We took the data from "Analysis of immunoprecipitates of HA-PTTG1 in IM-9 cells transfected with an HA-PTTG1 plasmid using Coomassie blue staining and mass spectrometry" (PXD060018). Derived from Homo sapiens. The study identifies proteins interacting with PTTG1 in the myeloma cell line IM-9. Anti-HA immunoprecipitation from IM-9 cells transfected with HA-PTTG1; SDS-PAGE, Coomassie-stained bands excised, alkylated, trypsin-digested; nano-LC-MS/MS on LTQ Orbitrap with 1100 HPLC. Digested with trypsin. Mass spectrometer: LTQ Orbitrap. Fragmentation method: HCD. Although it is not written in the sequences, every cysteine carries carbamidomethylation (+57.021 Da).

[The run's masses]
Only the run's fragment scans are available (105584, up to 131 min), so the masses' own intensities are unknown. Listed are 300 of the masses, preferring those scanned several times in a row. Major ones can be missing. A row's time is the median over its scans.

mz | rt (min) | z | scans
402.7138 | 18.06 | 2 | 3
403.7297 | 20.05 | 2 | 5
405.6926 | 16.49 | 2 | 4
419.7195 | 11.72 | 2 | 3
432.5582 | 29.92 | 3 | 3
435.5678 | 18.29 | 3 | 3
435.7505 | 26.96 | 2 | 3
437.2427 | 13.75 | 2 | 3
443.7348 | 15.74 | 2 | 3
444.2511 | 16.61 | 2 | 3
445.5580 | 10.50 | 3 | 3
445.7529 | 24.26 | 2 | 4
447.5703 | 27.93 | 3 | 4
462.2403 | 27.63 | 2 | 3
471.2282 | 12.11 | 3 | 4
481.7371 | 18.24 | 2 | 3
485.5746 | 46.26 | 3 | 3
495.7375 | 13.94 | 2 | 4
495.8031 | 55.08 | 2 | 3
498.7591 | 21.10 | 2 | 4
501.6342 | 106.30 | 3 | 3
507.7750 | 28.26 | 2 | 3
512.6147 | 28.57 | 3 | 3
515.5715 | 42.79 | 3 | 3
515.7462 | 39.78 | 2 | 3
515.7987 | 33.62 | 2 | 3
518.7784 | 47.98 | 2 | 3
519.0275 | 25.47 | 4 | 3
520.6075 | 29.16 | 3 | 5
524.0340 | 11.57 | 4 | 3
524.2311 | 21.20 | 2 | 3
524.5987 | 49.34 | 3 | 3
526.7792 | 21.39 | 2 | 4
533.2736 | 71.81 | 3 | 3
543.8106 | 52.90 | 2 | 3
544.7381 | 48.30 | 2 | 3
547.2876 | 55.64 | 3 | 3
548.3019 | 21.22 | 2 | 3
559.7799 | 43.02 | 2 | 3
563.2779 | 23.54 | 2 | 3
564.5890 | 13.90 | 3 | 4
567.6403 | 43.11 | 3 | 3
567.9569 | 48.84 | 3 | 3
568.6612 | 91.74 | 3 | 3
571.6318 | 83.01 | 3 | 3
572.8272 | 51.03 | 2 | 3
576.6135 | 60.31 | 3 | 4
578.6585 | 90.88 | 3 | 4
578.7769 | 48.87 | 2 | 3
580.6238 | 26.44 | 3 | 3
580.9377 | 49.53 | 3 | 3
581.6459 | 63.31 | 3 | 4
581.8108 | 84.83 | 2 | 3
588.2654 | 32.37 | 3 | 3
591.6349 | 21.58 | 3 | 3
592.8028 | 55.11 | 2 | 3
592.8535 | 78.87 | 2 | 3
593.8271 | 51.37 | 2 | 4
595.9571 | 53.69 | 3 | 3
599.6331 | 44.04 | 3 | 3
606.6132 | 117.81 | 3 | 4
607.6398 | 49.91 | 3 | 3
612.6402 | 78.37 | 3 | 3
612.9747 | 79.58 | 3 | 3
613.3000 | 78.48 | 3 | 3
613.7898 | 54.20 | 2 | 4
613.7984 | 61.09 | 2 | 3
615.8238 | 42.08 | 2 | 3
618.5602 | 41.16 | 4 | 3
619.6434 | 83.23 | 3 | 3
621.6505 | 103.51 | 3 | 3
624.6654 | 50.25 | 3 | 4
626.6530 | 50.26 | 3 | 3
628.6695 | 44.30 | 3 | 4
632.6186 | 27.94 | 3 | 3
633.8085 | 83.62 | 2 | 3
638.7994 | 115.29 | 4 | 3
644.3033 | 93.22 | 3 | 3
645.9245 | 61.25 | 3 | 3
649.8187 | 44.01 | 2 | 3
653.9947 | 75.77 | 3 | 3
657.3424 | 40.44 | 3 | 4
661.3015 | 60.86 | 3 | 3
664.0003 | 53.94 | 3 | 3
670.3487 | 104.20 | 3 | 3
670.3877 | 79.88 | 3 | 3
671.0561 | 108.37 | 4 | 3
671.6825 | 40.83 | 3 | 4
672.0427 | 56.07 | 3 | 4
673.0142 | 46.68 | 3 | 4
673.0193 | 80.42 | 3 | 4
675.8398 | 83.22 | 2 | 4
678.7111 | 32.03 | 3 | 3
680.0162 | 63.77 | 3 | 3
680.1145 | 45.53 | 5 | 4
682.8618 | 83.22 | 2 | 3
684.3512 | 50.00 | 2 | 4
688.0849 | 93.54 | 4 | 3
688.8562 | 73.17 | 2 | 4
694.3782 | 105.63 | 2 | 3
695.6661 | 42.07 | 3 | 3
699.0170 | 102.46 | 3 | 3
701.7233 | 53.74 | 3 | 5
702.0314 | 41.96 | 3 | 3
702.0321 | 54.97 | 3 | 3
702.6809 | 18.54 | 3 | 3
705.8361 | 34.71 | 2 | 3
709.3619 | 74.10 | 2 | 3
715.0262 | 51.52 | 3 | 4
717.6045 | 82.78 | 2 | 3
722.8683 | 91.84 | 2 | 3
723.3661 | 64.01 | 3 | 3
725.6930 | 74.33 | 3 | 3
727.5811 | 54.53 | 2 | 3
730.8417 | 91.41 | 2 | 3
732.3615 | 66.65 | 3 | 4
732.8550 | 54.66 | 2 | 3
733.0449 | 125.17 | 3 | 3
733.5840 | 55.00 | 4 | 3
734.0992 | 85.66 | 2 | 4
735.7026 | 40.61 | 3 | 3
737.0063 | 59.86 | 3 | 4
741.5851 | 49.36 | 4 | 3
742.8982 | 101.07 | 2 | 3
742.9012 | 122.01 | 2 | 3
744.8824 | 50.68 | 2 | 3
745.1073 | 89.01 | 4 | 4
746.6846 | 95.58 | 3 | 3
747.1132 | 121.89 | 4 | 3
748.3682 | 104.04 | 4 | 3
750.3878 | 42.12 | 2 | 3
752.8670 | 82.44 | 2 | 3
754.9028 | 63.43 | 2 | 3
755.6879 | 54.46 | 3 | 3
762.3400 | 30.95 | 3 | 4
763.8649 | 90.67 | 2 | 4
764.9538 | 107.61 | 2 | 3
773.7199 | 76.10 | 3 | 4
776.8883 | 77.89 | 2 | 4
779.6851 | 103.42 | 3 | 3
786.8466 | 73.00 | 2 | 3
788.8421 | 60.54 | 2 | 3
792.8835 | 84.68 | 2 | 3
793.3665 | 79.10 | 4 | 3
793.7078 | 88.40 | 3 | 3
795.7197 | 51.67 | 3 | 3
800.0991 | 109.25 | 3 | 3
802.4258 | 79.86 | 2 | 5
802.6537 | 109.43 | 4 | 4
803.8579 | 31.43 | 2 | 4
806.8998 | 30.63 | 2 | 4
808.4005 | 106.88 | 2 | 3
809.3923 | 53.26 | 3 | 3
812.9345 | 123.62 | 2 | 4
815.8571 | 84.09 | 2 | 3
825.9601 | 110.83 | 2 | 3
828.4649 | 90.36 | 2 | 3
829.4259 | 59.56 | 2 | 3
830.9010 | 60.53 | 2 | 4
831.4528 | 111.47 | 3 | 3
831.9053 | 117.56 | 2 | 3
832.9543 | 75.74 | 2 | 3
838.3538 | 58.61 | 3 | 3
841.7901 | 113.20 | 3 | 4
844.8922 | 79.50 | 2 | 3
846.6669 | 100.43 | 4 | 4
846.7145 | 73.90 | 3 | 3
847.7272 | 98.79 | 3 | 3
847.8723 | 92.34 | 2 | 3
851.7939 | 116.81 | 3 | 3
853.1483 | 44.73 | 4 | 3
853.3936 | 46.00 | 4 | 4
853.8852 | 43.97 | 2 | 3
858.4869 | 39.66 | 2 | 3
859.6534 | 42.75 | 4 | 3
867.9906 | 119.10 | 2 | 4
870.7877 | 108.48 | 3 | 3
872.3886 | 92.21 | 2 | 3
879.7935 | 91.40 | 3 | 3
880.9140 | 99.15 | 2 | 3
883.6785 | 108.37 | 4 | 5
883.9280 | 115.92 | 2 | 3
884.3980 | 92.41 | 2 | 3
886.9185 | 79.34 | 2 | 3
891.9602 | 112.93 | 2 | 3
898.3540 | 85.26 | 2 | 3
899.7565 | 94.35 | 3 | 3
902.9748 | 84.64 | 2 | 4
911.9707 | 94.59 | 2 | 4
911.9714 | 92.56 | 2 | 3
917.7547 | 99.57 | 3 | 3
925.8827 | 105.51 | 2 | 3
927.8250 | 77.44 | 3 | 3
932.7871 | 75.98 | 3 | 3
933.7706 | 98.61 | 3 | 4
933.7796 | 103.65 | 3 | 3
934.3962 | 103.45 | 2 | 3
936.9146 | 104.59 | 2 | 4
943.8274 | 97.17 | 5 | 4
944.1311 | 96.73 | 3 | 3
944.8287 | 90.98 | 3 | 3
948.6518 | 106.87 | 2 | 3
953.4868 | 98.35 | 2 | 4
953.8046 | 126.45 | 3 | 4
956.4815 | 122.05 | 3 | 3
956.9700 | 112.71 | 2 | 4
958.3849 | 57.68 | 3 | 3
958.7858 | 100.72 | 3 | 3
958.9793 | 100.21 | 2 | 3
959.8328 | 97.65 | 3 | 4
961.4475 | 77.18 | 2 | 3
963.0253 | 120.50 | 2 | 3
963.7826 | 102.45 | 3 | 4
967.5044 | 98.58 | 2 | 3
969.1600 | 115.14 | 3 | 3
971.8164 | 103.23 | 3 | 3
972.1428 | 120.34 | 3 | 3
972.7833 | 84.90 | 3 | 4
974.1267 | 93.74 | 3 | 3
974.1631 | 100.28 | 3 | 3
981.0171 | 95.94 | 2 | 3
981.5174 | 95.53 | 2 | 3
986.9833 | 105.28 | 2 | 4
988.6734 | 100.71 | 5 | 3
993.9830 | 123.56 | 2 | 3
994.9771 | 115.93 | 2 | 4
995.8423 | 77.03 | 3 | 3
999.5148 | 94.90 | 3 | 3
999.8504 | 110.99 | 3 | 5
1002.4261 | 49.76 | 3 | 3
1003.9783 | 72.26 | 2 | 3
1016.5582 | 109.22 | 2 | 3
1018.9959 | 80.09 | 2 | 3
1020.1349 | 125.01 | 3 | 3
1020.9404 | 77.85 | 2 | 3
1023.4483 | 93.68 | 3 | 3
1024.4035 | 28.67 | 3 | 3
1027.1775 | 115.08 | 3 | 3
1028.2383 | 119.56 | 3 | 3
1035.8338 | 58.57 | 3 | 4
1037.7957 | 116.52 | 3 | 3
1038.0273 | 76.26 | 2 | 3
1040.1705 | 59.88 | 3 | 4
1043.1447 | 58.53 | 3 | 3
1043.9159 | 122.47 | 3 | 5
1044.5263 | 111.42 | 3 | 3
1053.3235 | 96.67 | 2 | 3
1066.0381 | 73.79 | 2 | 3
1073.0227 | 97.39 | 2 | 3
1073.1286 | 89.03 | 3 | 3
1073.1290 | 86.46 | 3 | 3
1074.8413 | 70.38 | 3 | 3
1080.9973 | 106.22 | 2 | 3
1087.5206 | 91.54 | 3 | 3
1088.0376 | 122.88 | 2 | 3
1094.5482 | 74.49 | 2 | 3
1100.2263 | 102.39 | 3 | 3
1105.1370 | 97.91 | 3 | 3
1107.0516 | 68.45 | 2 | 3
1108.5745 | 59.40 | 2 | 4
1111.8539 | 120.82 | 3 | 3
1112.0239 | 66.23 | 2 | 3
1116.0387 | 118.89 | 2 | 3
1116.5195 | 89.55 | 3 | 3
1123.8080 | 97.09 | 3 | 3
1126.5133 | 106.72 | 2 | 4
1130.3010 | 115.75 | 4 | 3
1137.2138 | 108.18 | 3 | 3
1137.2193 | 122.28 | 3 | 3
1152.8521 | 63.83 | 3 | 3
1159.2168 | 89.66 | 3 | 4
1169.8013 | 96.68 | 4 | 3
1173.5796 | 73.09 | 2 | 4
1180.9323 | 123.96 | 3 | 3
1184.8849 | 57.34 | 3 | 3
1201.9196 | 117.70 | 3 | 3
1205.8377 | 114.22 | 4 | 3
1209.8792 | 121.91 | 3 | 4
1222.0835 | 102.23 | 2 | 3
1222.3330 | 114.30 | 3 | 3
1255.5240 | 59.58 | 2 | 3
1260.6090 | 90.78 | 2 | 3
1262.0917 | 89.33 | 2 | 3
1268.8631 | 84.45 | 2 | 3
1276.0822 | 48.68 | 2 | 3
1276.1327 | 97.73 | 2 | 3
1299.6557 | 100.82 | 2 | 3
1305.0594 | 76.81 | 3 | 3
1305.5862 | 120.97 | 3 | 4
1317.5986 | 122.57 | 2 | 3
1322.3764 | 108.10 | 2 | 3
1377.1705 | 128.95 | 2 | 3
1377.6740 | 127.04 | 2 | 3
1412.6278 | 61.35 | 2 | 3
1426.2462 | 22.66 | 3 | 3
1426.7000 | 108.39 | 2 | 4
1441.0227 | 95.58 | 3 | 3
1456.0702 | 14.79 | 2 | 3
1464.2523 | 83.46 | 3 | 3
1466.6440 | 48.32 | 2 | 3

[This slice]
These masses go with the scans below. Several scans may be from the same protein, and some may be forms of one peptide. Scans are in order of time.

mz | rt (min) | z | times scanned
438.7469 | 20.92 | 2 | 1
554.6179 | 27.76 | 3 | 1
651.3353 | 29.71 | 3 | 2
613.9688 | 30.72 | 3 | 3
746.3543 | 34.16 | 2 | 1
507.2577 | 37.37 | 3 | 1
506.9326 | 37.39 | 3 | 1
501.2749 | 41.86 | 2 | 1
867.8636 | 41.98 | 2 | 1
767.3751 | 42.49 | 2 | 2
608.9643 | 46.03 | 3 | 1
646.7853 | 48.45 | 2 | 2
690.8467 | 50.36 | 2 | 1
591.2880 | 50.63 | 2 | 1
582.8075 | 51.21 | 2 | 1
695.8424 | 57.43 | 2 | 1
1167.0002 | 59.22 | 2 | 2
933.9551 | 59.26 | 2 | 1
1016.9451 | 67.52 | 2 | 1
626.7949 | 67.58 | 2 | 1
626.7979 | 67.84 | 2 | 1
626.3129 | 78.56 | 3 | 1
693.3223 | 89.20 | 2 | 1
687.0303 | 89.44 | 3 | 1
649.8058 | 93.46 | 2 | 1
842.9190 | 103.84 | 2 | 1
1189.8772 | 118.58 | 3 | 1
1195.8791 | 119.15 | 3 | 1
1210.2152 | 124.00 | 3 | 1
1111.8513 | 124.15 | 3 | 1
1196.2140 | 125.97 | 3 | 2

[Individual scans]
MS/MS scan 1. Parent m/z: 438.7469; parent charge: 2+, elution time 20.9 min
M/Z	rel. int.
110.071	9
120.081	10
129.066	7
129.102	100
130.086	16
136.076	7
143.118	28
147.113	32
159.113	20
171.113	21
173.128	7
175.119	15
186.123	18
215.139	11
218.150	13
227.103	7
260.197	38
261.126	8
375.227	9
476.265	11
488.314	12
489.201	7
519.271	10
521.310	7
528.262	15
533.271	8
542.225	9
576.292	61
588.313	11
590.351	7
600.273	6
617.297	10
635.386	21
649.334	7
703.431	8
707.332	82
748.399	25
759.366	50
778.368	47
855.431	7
What it could be:
  KMEIDLK, 95%
Fragment ions: 147.113 = y1; 260.197 = y2; 375.227 = y3; 488.314 = y4; 748.399 = y6; 617.297 = b5; 129.102 = y1-H2O; 130.086 = y1-NH3; 600.273 = b5-NH3

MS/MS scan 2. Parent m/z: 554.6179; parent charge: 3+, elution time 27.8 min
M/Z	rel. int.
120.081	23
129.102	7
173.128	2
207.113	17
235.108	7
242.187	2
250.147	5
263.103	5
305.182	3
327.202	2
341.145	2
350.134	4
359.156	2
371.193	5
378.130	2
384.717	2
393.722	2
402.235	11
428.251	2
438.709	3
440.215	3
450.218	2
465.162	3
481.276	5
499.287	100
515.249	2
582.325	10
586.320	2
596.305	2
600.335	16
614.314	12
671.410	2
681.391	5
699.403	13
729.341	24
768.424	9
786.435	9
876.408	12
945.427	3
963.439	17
What it could be:
  LKGEATVSFDDPPSAK, 99%
Fragment ions: 305.182 = y3; 402.235 = y4; 614.314 = y6; 729.341 = y7; 876.408 = y8; 438.709 = y8++; 963.439 = y9; 242.187 = b2; 428.251 = b4; 499.287 = b5; 250.147 = b5++; 600.335 = b6; 699.403 = b7; 786.435 = b8; 393.722 = b8++; 129.102 = y1-H2O; 596.305 = y6-H2O; 945.427 = y9-H2O; 481.276 = b5-H2O; 582.325 = b6-H2O; 681.391 = b7-H2O; 768.424 = b8-H2O; 384.717 = b8-H2O++; 671.410 = a7; 207.113 = internal-SF-CO; 235.108 = internal-SF; 263.103 = internal-FD; 350.134 = internal-SFD; 359.156 = internal-GEAT; 378.130 = internal-FDD; 465.162 = internal-SFDD; 120.081 = F immonium

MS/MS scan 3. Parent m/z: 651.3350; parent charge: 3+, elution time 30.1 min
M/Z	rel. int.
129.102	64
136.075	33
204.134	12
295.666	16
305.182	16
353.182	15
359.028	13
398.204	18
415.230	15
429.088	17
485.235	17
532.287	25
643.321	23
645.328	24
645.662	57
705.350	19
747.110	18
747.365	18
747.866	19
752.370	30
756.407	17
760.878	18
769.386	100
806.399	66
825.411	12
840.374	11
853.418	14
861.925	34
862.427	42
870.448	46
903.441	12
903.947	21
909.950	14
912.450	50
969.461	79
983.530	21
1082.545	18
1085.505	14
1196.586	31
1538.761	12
What it could be:
  KTGQPMINLYTDRETGK, 99%
Fragment ions: 204.134 = y2; 305.182 = y3; 295.666 = y5++; 705.350 = y6; 353.182 = y6++; 806.399 = y7; 969.461 = y8; 485.235 = y8++; 1082.545 = y9; 1196.586 = y10; 769.386 = y13++; 861.925 = y15++; 912.450 = y16++; 415.230 = b4; 643.321 = b6; 756.407 = b7; 870.448 = b8; 983.530 = b9; 903.441 = b16++; 129.102 = y1-H2O; 760.878 = y13-NH3++; 398.204 = b4-NH3; 853.418 = b8-NH3; 645.328 = parent-H2O+++; 645.662 = parent-NH3+++; 136.075 = Y immonium; 862.427 = y15++ 13C; 903.947 = b16++ 13C

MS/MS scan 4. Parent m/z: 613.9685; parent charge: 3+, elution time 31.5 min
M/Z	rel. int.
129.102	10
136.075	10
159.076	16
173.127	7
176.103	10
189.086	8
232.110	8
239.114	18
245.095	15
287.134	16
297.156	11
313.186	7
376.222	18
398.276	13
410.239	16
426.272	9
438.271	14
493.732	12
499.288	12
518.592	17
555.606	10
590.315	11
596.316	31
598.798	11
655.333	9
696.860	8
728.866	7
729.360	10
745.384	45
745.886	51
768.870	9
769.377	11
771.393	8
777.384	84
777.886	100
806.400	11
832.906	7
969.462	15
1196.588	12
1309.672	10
Compared with scan 3, the neutral mass is about 112.10 Da lighter. Shared peaks include that scan's y7, y8 and y10.
What it could be:
  TGQPM(ox)INLYTDRETGK, 99%
Fragment ions: 806.400 = y7; 969.462 = y8; 1196.588 = y10; 598.798 = y10++; 1309.672 = y11; 655.333 = y11++; 777.384 = y13++; 518.592 = y13+++; 159.076 = b2; 287.134 = b3; 129.102 = y1-H2O; 745.384 = y13-CH4SO++; 768.870 = y13-NH3++; 832.906 = y14-NH3++; 136.075 = Y immonium; 745.886 = y13-CH4SO++ 13C; 769.377 = y13-NH3++ 13C; 777.886 = y13++ 13C

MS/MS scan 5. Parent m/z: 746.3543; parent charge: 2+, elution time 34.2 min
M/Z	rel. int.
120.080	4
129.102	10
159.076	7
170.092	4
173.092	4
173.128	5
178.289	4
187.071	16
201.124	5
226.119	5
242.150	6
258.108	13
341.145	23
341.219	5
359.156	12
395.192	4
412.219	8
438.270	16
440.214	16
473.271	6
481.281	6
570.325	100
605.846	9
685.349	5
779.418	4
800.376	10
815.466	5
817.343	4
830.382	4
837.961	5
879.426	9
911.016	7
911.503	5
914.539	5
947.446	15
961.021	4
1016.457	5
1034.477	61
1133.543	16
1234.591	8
What it could be:
  GEATVSFDDPPSAKA, 99%
Fragment ions: 473.271 = y5; 570.325 = y6; 685.349 = y7; 800.376 = y8; 947.446 = y9; 1034.477 = y10; 1133.543 = y11; 1234.591 = y12; 187.071 = b2; 258.108 = b3; 359.156 = b4; 201.124 = y2-NH3; 1016.457 = y10-H2O; 341.145 = b4-H2O; 440.214 = b5-H2O; 159.076 = a2; 173.092 = internal-AT; 120.080 = F immonium

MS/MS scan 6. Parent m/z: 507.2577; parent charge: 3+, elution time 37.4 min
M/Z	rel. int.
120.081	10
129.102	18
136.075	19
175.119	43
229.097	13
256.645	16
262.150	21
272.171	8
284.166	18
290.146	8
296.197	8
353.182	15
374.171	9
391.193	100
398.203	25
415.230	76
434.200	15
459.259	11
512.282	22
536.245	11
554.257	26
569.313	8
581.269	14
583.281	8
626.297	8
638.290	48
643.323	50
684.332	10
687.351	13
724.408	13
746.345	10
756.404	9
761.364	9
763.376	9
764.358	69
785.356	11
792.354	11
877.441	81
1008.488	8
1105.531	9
Against scan 3, this peptide measures about 432.23 Da lighter. Recurring here: that scan's b4, b6 and b7. Moved by the same mass: scan 3's y10 to 764.358 (y6 here).
What it could be:
  KTGQPMIN(-nh3)LYTDR, 75%
Fragment ions: 175.119 = y1; 290.146 = y2; 391.193 = y3; 554.257 = y4; 764.358 = y6; 877.441 = y7; 1008.488 = y8; 1105.531 = y9; 415.230 = b4; 512.282 = b5; 256.645 = b5++; 643.323 = b6; 756.404 = b7; 374.171 = y3-NH3; 536.245 = y4-H2O; 746.345 = y6-H2O; 398.203 = b4-NH3; 626.297 = b6-NH3; 136.075 = Y immonium

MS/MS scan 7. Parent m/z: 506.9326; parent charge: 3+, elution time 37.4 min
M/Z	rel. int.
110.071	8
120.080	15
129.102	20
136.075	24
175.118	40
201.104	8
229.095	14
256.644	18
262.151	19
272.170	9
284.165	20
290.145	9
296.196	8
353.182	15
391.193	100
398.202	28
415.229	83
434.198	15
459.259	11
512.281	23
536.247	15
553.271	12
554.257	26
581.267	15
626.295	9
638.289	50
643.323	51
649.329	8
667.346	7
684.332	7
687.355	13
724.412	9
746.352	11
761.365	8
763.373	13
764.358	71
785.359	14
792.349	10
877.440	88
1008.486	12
What it could be: unidentified

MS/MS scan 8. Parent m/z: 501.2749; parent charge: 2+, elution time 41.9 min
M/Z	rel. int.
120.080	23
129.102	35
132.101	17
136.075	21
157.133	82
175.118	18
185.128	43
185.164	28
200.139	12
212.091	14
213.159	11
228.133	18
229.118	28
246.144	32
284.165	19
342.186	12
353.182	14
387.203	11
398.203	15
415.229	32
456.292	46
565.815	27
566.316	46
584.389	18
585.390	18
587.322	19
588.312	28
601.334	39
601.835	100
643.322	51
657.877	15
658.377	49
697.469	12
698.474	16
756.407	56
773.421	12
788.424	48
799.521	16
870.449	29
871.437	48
Compared with scan 3, this peptide measures about 950.45 Da lighter. The peaks in common include scan 3's b4, b6, b7 and b8. Shifted by that mass: scan 3's y9 to 132.101 (y1 here), y10 to 246.144 (y2 here).
What it could be:
  KTGQPMINL, 99%
Fragment ions: 132.101 = y1; 246.144 = y2; 587.322 = y5; 415.229 = b4; 643.322 = b6; 756.407 = b7; 870.449 = b8; 228.133 = y2-H2O; 229.118 = y2-NH3; 398.203 = b4-NH3; 342.186 = internal-PMI

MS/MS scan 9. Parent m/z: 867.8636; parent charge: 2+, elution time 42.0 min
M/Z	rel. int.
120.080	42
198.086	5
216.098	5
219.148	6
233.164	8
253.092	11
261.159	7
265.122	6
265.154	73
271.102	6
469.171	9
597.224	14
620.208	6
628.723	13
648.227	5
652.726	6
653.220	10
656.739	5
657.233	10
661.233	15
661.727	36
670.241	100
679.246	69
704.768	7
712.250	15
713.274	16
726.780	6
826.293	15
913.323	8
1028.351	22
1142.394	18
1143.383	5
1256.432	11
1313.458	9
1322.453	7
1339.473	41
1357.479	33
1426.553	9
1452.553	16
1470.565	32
What it could be:
  HDSEQDNSDNNTIFV, 99%
Fragment ions: 265.154 = y2; 253.092 = b2; 469.171 = b4; 597.224 = b5; 712.250 = b6; 826.293 = b7; 913.323 = b8; 1028.351 = b9; 1142.394 = b10; 1256.432 = b11; 628.723 = b11++; 1357.479 = b12; 679.246 = b12++; 1470.565 = b13; 620.208 = b11-NH3++; 1339.473 = b12-H2O; 670.241 = b12-H2O++; 1452.553 = b13-H2O; 726.780 = b13-H2O++; 198.086 = internal-NT-H2O; 216.098 = internal-NT; 233.164 = internal-IF-CO; 261.159 = internal-IF; 120.080 = F immonium

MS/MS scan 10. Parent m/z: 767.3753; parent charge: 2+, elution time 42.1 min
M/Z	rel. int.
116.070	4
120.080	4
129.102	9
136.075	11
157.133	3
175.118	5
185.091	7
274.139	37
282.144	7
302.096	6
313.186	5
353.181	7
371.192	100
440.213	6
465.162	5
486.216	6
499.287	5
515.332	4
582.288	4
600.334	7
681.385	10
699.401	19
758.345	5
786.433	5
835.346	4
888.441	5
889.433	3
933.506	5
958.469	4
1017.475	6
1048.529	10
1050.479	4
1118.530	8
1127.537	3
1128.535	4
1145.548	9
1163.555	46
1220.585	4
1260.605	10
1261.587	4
Compared with scan 2, this peptide measures about 128.10 Da lighter. Shared peaks include scan 2's b5, b6, b7 and b8. Shifted by that mass: that scan's y4 to 274.139 (y3 here), y6 to 486.216 (y5 here), y9 to 835.346 (y8 here).
What it could be:
  LKGEATVSFDDPPSA, 99%
Fragment ions: 274.139 = y3; 371.192 = y4; 486.216 = y5; 835.346 = y8; 499.287 = b5; 600.334 = b6; 699.401 = b7; 786.433 = b8; 933.506 = b9; 1048.529 = b10; 1163.555 = b11; 1260.605 = b12; 353.181 = y4-H2O; 681.385 = b7-H2O; 1145.548 = b11-H2O; 185.091 = internal-PS; 282.144 = internal-PPS; 465.162 = internal-SFDD; 120.080 = F immonium

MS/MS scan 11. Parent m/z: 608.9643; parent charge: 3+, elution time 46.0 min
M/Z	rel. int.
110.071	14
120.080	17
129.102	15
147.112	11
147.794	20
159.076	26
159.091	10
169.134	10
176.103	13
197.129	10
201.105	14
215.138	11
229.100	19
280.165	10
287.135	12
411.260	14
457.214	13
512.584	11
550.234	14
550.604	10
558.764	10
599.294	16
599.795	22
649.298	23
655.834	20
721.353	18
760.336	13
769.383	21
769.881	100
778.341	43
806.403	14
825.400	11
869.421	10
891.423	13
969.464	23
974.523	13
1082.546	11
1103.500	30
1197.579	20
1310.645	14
Relative to scan 4, this peptide measures about 15.01 Da lighter. The peaks in common include that scan's b2, b3, y7 and y8. Shifted by that mass, divided by the ion's charge: that scan's y13++ to 769.881.
What it could be:
  TGQPMIN(deam)LYTDRETGK, 99%
Fragment ions: 147.112 = y1; 806.403 = y7; 969.464 = y8; 1082.546 = y9; 1197.579 = y10; 599.294 = y10++; 1310.645 = y11; 655.834 = y11++; 721.353 = y12++; 769.881 = y13++; 159.076 = b2; 287.135 = b3; 129.102 = y1-H2O; 825.400 = y14-NH3++; 1103.500 = b10-NH3; 201.105 = internal-PM-CO; 229.100 = internal-PM; 457.214 = internal-PMIN(deam); 599.795 = y10++ 13C

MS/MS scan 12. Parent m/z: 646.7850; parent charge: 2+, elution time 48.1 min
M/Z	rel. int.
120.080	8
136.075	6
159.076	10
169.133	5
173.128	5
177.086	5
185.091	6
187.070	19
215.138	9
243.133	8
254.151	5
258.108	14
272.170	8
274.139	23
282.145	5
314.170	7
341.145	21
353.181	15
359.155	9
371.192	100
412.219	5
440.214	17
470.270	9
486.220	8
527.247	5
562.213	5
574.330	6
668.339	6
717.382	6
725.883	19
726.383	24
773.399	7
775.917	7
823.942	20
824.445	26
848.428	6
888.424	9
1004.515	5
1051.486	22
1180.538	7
Relative to scan 5, the neutral mass is about 199.14 Da lighter. The peaks in common include scan 5's b2, b3 and b4. Moved by the same mass: that scan's y5 to 274.139 (y3 here), y6 to 371.192 (y4 here), y7 to 486.220 (y5 here).
What it could be:
  GEATVSFDDPPSA, 99%
Fragment ions: 177.086 = y2; 274.139 = y3; 371.192 = y4; 486.220 = y5; 187.070 = b2; 258.108 = b3; 359.155 = b4; 353.181 = y4-H2O; 341.145 = b4-H2O; 440.214 = b5-H2O; 527.247 = b6-H2O; 159.076 = a2; 185.091 = internal-PS; 282.145 = internal-PPS; 120.080 = F immonium

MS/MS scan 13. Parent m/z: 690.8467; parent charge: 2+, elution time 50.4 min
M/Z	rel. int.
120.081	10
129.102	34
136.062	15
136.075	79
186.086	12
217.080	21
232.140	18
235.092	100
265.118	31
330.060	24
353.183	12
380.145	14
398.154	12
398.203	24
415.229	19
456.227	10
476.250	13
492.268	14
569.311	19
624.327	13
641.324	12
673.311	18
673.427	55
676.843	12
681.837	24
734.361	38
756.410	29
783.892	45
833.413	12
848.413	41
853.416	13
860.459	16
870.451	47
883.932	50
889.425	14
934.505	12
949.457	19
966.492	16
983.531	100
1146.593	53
Compared with scan 8, the neutral mass is about 379.14 Da heavier. Recurring here: that scan's b4, b7 and b8.
What it could be:
  KTGQPMINLYTD, 99%
Fragment ions: 235.092 = y2; 398.154 = y3; 415.229 = b4; 756.410 = b7; 870.451 = b8; 983.531 = b9; 492.268 = b9++; 1146.593 = b10; 624.327 = b11++; 217.080 = y2-H2O; 380.145 = y3-H2O; 398.203 = b4-NH3; 853.416 = b8-NH3; 966.492 = b9-NH3; 681.837 = parent-H2O++; 186.086 = internal-GQ; 265.118 = internal-YT; 456.227 = internal-PMIN; 569.311 = internal-PMINL; 136.075 = Y immonium

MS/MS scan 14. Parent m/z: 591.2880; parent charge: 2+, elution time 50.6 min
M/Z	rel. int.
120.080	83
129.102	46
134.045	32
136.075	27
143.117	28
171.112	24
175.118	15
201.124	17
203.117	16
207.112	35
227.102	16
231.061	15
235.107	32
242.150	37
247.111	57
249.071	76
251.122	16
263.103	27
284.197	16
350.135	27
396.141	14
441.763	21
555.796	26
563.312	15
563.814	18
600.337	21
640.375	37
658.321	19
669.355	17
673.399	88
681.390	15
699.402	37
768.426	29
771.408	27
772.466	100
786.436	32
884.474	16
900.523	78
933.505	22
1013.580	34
Compared with scan 10, this peptide measures about 352.17 Da lighter. The peaks in common include scan 10's b6, b7, b8 and b9. Shifted by that mass: scan 10's y5 to 134.045 (y1 here).
What it could be:
  LKGEATVSFDD, 98%
Fragment ions: 134.045 = y1; 249.071 = y2; 396.141 = y3; 600.337 = b6; 699.402 = b7; 786.436 = b8; 933.505 = b9; 231.061 = y2-H2O; 681.390 = b7-H2O; 768.426 = b8-H2O; 350.135 = internal-SFD; 120.080 = F immonium

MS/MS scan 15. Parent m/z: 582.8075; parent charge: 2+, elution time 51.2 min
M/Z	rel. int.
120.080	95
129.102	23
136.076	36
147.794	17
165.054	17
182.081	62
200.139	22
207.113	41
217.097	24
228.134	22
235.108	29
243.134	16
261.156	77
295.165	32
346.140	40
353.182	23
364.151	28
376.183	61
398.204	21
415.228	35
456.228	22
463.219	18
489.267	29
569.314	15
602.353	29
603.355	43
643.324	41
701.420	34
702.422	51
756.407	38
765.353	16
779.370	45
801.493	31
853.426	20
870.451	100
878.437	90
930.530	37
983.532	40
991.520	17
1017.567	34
Relative to scan 8, this peptide measures about 163.07 Da heavier. The peaks in common include scan 8's b4, b6, b7 and b8. Moved by the same mass: scan 8's y1 to 295.165 (y2 here).
What it could be:
  KTGQPMINLY, 99%
Fragment ions: 182.081 = y1; 295.165 = y2; 878.437 = y7; 415.228 = b4; 643.324 = b6; 756.407 = b7; 870.451 = b8; 983.532 = b9; 398.204 = b4-NH3; 853.426 = b8-NH3; 456.228 = internal-PMIN; 569.314 = internal-PMINL; 136.076 = Y immonium

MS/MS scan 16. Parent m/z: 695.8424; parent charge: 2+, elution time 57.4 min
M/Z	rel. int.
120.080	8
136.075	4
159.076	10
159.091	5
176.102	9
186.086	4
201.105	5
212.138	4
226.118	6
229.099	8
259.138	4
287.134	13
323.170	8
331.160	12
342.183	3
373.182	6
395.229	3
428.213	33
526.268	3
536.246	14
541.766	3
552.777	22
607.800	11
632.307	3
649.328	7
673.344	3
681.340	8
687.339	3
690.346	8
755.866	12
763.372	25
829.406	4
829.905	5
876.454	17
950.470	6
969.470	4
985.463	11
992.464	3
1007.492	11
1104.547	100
Compared with scan 11, this peptide measures about 434.20 Da lighter. Recurring here: scan 11's b2 and b3. Moved by the same mass, divided by the ion's charge: that scan's y10 to 763.372 (y6 here), y11 to 876.454 (y7 here), y13++ to 552.777 (y9++ here).
What it could be:
  TGQPMINLYTD(-h2o)R, 55%
  TGQPMINLYT(-h2o)DR, 30%
Localization is not certain.
Fragment ions, taking the likeliest candidate: 373.182 = y3; 536.246 = y4; 649.328 = y5; 763.372 = y6; 876.454 = y7; 1007.492 = y8; 1104.547 = y9; 552.777 = y9++; 159.076 = b2; 287.134 = b3; 632.307 = y5-NH3; 607.800 = y10-H2O++; 259.138 = a3; 186.086 = internal-GQ; 201.105 = internal-PM-CO; 226.118 = internal-QP; 229.099 = internal-PM; 342.183 = internal-PMI; 136.075 = Y immonium

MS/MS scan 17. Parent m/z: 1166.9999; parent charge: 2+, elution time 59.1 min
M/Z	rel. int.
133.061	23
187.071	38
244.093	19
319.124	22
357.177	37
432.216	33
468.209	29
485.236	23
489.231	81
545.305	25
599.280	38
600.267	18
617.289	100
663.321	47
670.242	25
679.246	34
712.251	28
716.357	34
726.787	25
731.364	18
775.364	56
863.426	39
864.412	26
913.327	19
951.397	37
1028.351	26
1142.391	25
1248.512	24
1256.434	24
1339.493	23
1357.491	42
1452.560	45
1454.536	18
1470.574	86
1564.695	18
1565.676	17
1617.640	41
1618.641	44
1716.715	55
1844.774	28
Against scan 9, this peptide measures about 598.27 Da heavier. The peaks in common include scan 9's b6, b8, b9, b10, b11, b12, b12++ and b13. Moved by the same mass: that scan's y2 to 863.426 (y8 here).
What it could be:
  HDSEQDNSDNNTIFVQGLGEN, 99%
Fragment ions: 133.061 = y1; 319.124 = y3; 489.231 = y5; 617.289 = y6; 716.357 = y7; 863.426 = y8; 712.251 = b6; 913.327 = b8; 1028.351 = b9; 1142.391 = b10; 1256.434 = b11; 1357.491 = b12; 679.246 = b12++; 1470.574 = b13; 1617.640 = b14; 1716.715 = b15; 1844.774 = b16; 951.397 = b17++; 244.093 = y2-H2O; 599.280 = y6-H2O; 600.267 = y6-NH3; 1339.493 = b12-H2O; 670.242 = b12-H2O++; 1452.560 = b13-H2O; 726.787 = b13-H2O++; 187.071 = internal-GE; 357.177 = internal-GLGE; 1618.641 = b14 13C

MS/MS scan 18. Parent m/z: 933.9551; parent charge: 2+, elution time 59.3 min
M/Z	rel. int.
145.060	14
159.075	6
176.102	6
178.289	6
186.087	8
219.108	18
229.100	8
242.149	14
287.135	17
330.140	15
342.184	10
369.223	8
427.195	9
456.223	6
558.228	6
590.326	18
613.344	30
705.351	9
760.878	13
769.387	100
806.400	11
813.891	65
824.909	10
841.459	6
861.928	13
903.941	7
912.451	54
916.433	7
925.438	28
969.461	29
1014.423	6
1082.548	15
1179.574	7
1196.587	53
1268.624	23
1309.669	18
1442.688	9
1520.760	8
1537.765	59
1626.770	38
Relative to scan 4, this peptide measures about 27.01 Da heavier. The peaks in common include scan 4's y7, y8, y10 and y11.
What it could be:
  (carb)-TGQPMINLYTDRETGK, 90%
Fragment ions: 590.326 = y5; 705.351 = y6; 806.400 = y7; 969.461 = y8; 1082.548 = y9; 1196.587 = y10; 1309.669 = y11; 1537.765 = y13; 769.387 = y13++; 861.928 = y15++; 145.060 = b1; 330.140 = b3; 427.195 = b4; 558.228 = b5; 760.878 = y13-NH3++; 824.909 = y14-NH3++; 925.438 = parent-NH3++; 159.075 = internal-TG; 186.087 = internal-GQ; 229.100 = internal-PM; 342.184 = internal-PMI; 456.223 = internal-PMIN

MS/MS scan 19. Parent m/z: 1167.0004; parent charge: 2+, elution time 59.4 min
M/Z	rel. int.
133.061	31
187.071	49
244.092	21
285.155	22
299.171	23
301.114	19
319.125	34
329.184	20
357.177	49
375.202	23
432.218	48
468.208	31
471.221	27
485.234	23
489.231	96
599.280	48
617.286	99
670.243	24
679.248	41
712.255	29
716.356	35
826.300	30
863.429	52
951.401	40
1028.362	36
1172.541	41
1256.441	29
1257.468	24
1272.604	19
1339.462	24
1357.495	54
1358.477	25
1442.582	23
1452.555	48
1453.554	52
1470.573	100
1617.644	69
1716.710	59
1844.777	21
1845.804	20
The same precursor as scan 17 and at about the same time. Shared peaks include that scan's b16, b17++, y1, y3, y5, y6, y7 and y8.
What it could be:
  HDSEQDNSDNNTIFVQGLGEN, 99%
Fragment ions: 133.061 = y1; 319.125 = y3; 489.231 = y5; 617.286 = y6; 716.356 = y7; 863.429 = y8; 712.255 = b6; 826.300 = b7; 1028.362 = b9; 1256.441 = b11; 1357.495 = b12; 679.248 = b12++; 1470.573 = b13; 1617.644 = b14; 1716.710 = b15; 1844.777 = b16; 951.401 = b17++; 244.092 = y2-H2O; 301.114 = y3-H2O; 471.221 = y5-H2O; 599.280 = y6-H2O; 670.243 = b12-H2O++; 1452.555 = b13-H2O; 1453.554 = b13-NH3; 1442.582 = a13; 187.071 = internal-GE; 285.155 = internal-VQG; 299.171 = internal-QGL; 329.184 = internal-NTI; 357.177 = internal-GLGE; 375.202 = internal-FVQ

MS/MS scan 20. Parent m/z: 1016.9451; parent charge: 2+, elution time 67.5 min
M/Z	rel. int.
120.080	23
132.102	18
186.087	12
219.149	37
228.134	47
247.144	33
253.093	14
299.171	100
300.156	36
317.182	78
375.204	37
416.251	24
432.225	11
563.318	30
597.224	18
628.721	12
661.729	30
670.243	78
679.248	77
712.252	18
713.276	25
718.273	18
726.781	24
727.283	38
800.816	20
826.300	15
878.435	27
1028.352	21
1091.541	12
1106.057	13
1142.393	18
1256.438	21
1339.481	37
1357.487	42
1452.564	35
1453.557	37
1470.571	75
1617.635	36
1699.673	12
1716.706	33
Compared with scan 9, the neutral mass is about 298.16 Da heavier. Shared peaks include that scan's b7, b9, b10, b11, b11++, b12, b12++ and b13. Moved by the same mass: that scan's y2 to 563.318 (y5 here).
What it could be:
  HDSEQDNSDNNTIFVQGL, 99%
Fragment ions: 132.102 = y1; 317.182 = y3; 416.251 = y4; 563.318 = y5; 253.093 = b2; 597.224 = b5; 712.252 = b6; 826.300 = b7; 1028.352 = b9; 1142.393 = b10; 1256.438 = b11; 628.721 = b11++; 1357.487 = b12; 679.248 = b12++; 1470.571 = b13; 1617.635 = b14; 1716.706 = b15; 299.171 = y3-H2O; 300.156 = y3-NH3; 1339.481 = b12-H2O; 670.243 = b12-H2O++; 1452.564 = b13-H2O; 726.781 = b13-H2O++; 800.816 = b14-NH3++; 1699.673 = b15-NH3; 186.087 = internal-QG; 219.149 = internal-FV-CO; 228.134 = internal-VQ; 247.144 = internal-FV; 375.204 = internal-FVQ; 432.225 = internal-FVQG; 120.080 = F immonium; 727.283 = b13-H2O++ 13C; 1453.557 = b13-H2O 13C

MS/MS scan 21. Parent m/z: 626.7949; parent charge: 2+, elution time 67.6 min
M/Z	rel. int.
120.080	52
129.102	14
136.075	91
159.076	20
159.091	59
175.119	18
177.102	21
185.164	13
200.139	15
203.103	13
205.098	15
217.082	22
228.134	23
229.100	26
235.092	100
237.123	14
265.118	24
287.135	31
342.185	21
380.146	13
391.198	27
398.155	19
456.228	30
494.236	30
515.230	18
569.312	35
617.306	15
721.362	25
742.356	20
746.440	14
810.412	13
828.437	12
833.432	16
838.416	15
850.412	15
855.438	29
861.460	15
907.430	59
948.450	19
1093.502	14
Relative to scan 13, this peptide measures about 128.10 Da lighter. Recurring here: scan 13's y2 and y3. Moved by the same mass: scan 13's b8 to 742.356 (b7 here), b9 to 855.438 (b8 here).
What it could be:
  TGQPMINLYTD, 99%
Fragment ions: 235.092 = y2; 398.155 = y3; 159.076 = b2; 287.135 = b3; 515.230 = b5; 742.356 = b7; 855.438 = b8; 217.082 = y2-H2O; 380.146 = y3-H2O; 948.450 = y8-H2O; 838.416 = b8-NH3; 342.185 = internal-PMI; 391.198 = internal-NLY; 456.228 = internal-PMIN; 569.312 = internal-PMINL; 136.075 = Y immonium

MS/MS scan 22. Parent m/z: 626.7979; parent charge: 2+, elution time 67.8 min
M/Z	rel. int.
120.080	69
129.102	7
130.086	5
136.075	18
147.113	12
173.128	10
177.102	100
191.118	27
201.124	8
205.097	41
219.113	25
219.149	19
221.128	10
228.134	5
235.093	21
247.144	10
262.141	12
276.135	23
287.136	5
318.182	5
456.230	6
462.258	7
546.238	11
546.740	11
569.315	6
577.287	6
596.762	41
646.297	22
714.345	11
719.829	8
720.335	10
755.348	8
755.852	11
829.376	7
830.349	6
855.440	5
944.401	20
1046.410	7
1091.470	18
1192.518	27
The same precursor as scan 21 and at about the same time. The peaks in common include that scan's b3, b8 and y2.
What it could be:
  TGQPMINLYTD, 65%
Fragment ions: 235.093 = y2; 287.136 = b3; 855.440 = b8; 136.075 = Y immonium

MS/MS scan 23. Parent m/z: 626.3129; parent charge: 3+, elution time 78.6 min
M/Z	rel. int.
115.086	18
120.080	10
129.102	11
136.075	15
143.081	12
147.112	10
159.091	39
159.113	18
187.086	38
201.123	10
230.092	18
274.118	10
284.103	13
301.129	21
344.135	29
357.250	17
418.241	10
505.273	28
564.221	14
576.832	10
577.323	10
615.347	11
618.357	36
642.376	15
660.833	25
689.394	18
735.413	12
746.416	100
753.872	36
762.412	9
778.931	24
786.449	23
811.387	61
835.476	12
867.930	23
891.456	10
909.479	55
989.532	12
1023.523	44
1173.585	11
What it could be:
  AAIDWFD(-h2o)GKEFSGNPIK, 85%
Fragment ions: 147.112 = y1; 357.250 = y3; 615.347 = y6; 762.412 = y7; 891.456 = y8; 1173.585 = y11; 660.833 = y12++; 753.872 = y13++; 811.387 = y14++; 867.930 = y15++; 143.081 = b2; 129.102 = y1-H2O; 115.086 = a2; 120.080 = F immonium; 159.091 = W immonium

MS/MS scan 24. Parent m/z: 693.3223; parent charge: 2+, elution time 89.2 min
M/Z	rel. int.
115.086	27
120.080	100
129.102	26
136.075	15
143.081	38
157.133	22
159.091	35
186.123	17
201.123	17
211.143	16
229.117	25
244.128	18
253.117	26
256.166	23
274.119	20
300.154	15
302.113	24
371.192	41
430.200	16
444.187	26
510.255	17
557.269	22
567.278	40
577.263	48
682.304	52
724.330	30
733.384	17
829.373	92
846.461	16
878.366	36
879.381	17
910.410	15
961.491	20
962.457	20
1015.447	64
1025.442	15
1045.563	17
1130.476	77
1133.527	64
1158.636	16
What it could be:
  AAIDWFDGKEFS, 99%
Fragment ions: 253.117 = y2; 510.255 = y4; 567.278 = y5; 682.304 = y6; 829.373 = y7; 1015.447 = y8; 1130.476 = y9; 143.081 = b2; 256.166 = b3; 371.192 = b4; 557.269 = b5; 1133.527 = b10; 115.086 = a2; 186.123 = internal-GK; 201.123 = internal-ID-CO; 229.117 = internal-ID; 274.119 = internal-DW-CO; 300.154 = internal-AID; 302.113 = internal-DW; 120.080 = F immonium; 159.091 = W immonium

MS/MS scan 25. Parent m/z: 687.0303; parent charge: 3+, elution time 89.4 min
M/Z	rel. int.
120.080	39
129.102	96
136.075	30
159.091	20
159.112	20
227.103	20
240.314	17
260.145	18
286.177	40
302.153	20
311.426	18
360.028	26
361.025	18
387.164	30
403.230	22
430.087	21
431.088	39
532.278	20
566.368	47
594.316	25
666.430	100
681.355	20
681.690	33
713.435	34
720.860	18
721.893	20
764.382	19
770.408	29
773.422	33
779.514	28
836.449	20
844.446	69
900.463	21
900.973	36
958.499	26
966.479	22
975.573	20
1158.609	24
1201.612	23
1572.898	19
What it could be:
  KMEIDLKDLEAQIEAANK, 90%
Fragment ions: 403.230 = y4; 532.278 = y5; 773.422 = y7; 844.446 = y8; 1201.612 = y11; 721.893 = y13++; 900.463 = y16++; 260.145 = b2; 129.102 = y1-H2O; 770.408 = y14-H2O++; 681.355 = parent-NH3+++; 681.690 = parent-NH3+++ 13C; 900.973 = y16++ 13C

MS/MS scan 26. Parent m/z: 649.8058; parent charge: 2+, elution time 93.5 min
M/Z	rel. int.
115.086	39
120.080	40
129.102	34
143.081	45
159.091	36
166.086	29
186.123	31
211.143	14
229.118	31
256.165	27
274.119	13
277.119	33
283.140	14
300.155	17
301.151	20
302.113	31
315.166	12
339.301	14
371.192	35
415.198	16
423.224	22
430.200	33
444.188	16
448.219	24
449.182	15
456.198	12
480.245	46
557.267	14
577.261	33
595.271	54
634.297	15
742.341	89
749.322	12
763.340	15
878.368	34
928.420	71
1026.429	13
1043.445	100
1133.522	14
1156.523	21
Compared with scan 24, the neutral mass is about 87.03 Da lighter. The peaks in common include scan 24's b2, b3, b4, b5 and b10. Shifted by that mass: that scan's y2 to 166.086 (y1 here), y4 to 423.224 (y3 here), y5 to 480.245 (y4 here), y6 to 595.271 (y5 here), y7 to 742.341 (y6 here).
What it could be:
  AAIDWFDGKEF, 99%
Fragment ions: 166.086 = y1; 423.224 = y3; 480.245 = y4; 595.271 = y5; 742.341 = y6; 928.420 = y7; 1043.445 = y8; 1156.523 = y9; 143.081 = b2; 256.165 = b3; 371.192 = b4; 557.267 = b5; 1133.522 = b10; 277.119 = y2-H2O; 577.261 = y5-H2O; 456.198 = y7-NH3++; 115.086 = a2; 186.123 = internal-GK; 229.118 = internal-ID; 274.119 = internal-DW-CO; 300.155 = internal-AID; 301.151 = internal-DGK; 302.113 = internal-DW; 315.166 = internal-GKE; 415.198 = internal-IDW; 448.219 = internal-FDGK; 449.182 = internal-DWF; 120.080 = F immonium; 159.091 = W immonium

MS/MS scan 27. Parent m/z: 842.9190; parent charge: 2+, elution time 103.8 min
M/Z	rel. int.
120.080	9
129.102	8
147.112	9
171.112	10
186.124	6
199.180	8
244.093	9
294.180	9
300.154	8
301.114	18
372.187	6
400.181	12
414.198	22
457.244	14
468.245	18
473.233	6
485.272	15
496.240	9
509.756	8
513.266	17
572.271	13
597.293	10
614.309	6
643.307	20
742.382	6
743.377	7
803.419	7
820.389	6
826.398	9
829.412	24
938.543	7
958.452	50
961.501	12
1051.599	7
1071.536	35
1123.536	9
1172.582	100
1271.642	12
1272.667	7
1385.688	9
What it could be:
  LGENVTIESVADYFK, 90%
Fragment ions: 147.112 = y1; 294.180 = y2; 457.244 = y3; 572.271 = y4; 643.307 = y5; 742.382 = y6; 829.412 = y7; 958.452 = y8; 1071.536 = y9; 1172.582 = y10; 1271.642 = y11; 1385.688 = y12; 171.112 = b2; 300.154 = b3; 414.198 = b4; 513.266 = b5; 614.309 = b6; 129.102 = y1-H2O; 496.240 = b5-NH3; 597.293 = b6-NH3; 485.272 = a5; 244.093 = internal-EN; 301.114 = internal-GEN; 400.181 = internal-GENV; 120.080 = F immonium

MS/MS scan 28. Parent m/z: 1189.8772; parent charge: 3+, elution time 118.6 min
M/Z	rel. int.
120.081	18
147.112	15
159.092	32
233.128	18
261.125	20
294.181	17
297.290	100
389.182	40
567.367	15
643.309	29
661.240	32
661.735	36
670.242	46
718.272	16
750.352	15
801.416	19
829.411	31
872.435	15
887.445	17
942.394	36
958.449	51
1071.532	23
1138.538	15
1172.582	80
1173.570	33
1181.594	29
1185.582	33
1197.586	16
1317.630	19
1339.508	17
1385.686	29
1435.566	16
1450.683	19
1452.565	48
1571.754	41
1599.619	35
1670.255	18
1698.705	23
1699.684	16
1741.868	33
What it could be:
  HDSEQDNSD(-h2o)NNTIFVQGLGENVTIESVADYFK, 10%
  HD(-h2o)SEQDNSDNNTIFVQGLGENVTIESVADYFK, 10%
  HDSEQD(-h2o)NSDNNTIFVQGLGENVTIESVADYFK, 10%
Localization is not certain.
Fragment ions, taking the likeliest candidate: 147.112 = y1; 294.181 = y2; 643.309 = y5; 829.411 = y7; 958.449 = y8; 1071.532 = y9; 1172.582 = y10; 1385.686 = y12; 1571.754 = y14; 1741.868 = y16; 670.242 = b12++; 1452.565 = b13; 1599.619 = b14; 1698.705 = b15; 942.394 = b17++; 661.240 = b12-H2O++; 661.735 = b12-NH3++; 718.272 = b13-NH3++; 120.081 = F immonium

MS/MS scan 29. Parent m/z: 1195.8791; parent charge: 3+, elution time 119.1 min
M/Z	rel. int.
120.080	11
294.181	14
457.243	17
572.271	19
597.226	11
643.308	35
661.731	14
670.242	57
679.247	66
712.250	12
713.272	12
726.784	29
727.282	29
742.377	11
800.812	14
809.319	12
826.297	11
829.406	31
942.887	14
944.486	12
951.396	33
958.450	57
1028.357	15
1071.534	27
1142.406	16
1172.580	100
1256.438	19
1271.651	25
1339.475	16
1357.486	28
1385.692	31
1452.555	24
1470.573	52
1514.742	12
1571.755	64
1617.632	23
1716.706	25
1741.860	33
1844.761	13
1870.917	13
Against scan 19, the neutral mass is about 1252.63 Da heavier. Recurring here: scan 19's b11, b12, b12++, b13, b14, b15, b16 and b17++. Shifted by that mass: scan 19's y1 to 1385.692 (y12 here), y3 to 1571.755 (y14 here), y5 to 1741.860 (y16 here).
What it could be:
  HDSEQDNSDNNTIFVQGLGENVTIESVADYFK, 99%
Fragment ions: 294.181 = y2; 457.243 = y3; 572.271 = y4; 643.308 = y5; 742.377 = y6; 829.406 = y7; 958.450 = y8; 1071.534 = y9; 1172.580 = y10; 1271.651 = y11; 1385.692 = y12; 1514.742 = y13; 1571.755 = y14; 1741.860 = y16; 597.226 = b5; 712.250 = b6; 826.297 = b7; 1028.357 = b9; 1142.406 = b10; 1256.438 = b11; 1357.486 = b12; 679.247 = b12++; 1470.573 = b13; 1617.632 = b14; 809.319 = b14++; 1716.706 = b15; 1844.761 = b16; 951.396 = b17++; 1339.475 = b12-H2O; 670.242 = b12-H2O++; 1452.555 = b13-H2O; 726.784 = b13-H2O++; 727.282 = b13-NH3++; 800.812 = b14-NH3++; 942.887 = b17-NH3++; 120.080 = F immonium

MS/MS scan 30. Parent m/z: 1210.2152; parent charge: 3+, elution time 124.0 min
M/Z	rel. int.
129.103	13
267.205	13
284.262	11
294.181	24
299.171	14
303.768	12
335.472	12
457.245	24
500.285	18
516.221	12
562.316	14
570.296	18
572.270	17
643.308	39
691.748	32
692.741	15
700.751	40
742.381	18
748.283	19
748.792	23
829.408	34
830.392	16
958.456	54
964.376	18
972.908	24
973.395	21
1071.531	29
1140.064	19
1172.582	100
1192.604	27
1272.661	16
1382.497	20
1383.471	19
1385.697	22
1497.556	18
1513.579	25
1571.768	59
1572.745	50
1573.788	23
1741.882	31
What it could be: no confident match

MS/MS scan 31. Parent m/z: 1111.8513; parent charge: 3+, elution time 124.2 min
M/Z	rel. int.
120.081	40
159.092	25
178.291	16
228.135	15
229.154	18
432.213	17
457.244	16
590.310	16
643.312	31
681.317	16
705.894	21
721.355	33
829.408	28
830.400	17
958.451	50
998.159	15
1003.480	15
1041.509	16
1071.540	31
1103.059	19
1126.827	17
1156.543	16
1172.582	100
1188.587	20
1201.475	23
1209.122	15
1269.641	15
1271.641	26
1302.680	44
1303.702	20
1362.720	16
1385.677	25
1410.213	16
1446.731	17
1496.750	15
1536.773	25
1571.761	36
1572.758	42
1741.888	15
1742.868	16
Relative to scan 29, the neutral mass is about 252.08 Da lighter. Shared peaks include scan 29's y7, y8, y9, y10, y11, y12, y14 and y16.
What it could be:
  SEQDNSDNNTIFVQGLGENVTIESVADYFK, 90%
Fragment ions: 457.244 = y3; 643.312 = y5; 829.408 = y7; 958.451 = y8; 1071.540 = y9; 1172.582 = y10; 1271.641 = y11; 1385.677 = y12; 1571.761 = y14; 1741.888 = y16; 1496.750 = y13-H2O; 1201.475 = b11-NH3; 228.135 = internal-VQ; 120.081 = F immonium; 1572.758 = y14 13C

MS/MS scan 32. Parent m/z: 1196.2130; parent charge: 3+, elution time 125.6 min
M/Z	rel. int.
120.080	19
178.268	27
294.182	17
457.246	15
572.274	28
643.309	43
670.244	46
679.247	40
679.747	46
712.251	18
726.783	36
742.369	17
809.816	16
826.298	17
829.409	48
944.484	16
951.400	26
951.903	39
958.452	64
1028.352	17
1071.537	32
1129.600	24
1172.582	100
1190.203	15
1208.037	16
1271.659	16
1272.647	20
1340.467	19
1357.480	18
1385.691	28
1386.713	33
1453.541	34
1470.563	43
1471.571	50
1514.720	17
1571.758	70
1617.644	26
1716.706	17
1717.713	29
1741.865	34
What it could be:
  HDSEQDNSDNNTIFVQGLGENVTIESVADYFK with an M+1 precursor, 90%
Fragment ions: 294.182 = y2; 457.246 = y3; 572.274 = y4; 643.309 = y5; 742.369 = y6; 829.409 = y7; 958.452 = y8; 1071.537 = y9; 1172.582 = y10; 1271.659 = y11; 1385.691 = y12; 1514.720 = y13; 1571.758 = y14; 1741.865 = y16; 712.251 = b6; 826.298 = b7; 1028.352 = b9; 1357.480 = b12; 679.247 = b12++; 1470.563 = b13; 1617.644 = b14; 1716.706 = b15; 951.400 = b17++; 1340.467 = b12-NH3; 670.244 = b12-H2O++; 1453.541 = b13-NH3; 726.783 = b13-H2O++; 1190.203 = parent-NH3+++; 120.080 = F immonium; 679.747 = b12++ 13C; 951.903 = b17++ 13C; 1471.571 = b13 13C; 1717.713 = b15 13C

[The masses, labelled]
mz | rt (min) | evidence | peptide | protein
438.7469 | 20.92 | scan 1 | KMEIDLK | MYH10
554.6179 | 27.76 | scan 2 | LKGEATVSFDDPPSAK | FUS
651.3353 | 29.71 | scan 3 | KTGQPMINLYTDRETGK | FUS
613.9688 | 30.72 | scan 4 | TGQPM(ox)INLYTDRETGK | FUS
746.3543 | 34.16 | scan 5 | GEATVSFDDPPSAKA | FUS (or a close relative)
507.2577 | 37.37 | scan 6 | KTGQPMIN(-nh3)LYTDR (uncertain) | FUS, if the peptide is right
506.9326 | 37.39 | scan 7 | unlabelled | -
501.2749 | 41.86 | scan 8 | KTGQPMINL | FUS
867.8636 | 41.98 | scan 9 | HDSEQDNSDNNTIFV | FUS
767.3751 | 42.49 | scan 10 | LKGEATVSFDDPPSA | FUS
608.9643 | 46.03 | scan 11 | TGQPMIN(deam)LYTDRETGK | FUS
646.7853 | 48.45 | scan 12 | GEATVSFDDPPSA | FUS (or a close relative)
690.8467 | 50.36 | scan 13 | KTGQPMINLYTD | FUS
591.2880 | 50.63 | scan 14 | LKGEATVSFDD | FUS
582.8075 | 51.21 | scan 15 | KTGQPMINLY | FUS
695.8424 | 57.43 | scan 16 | TGQPMINLYTD(-h2o)R (site uncertain) | FUS
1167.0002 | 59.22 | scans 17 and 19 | HDSEQDNSDNNTIFVQGLGEN | FUS
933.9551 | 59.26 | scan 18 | (carb)-TGQPMINLYTDRETGK | FUS
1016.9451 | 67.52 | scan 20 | HDSEQDNSDNNTIFVQGL | FUS
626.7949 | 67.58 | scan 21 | TGQPMINLYTD | FUS
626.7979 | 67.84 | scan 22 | TGQPMINLYTD (uncertain) | FUS, if the peptide is right
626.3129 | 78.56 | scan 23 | AAIDWFD(-h2o)GKEFSGNPIK | FUS
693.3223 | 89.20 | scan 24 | AAIDWFDGKEFS | FUS
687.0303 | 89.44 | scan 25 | KMEIDLKDLEAQIEAANK | MYH10
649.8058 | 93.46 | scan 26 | AAIDWFDGKEF | FUS (or a close relative)
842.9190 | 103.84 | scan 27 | LGENVTIESVADYFK | FUS
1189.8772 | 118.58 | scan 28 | HDSEQDNSD(-h2o)NNTIFVQGLGENVTIESVADYFK (only a guess) | FUS, if the peptide is right
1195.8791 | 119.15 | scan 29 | HDSEQDNSDNNTIFVQGLGENVTIESVADYFK | FUS
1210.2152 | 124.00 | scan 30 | unlabelled | -
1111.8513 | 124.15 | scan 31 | SEQDNSDNNTIFVQGLGENVTIESVADYFK | FUS
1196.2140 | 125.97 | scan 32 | HDSEQDNSDNNTIFVQGLGENVTIESVADYFK with an M+1 precursor | FUS

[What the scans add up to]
- Scans 1 and 25: 2 peptides of Myosin-10 (MYH10, P35580). These scans cover residues 1621-1638 of its 1976 residues.
- Scans 2, 3, 4, 5, 8, 9, 10, 11, 12, 13, 14, 15, 16, 17, 18, 19, 20, 21, 23, 24, 26, 27, 29, 31 and 32: 21 peptides of RNA-binding protein FUS (FUS, P35637). These scans cover residues 275-306 and 316-365 of its 526 residues. 3 of the peptides could also come from a close relative. Scans 6, 22 and 28 may belong here too.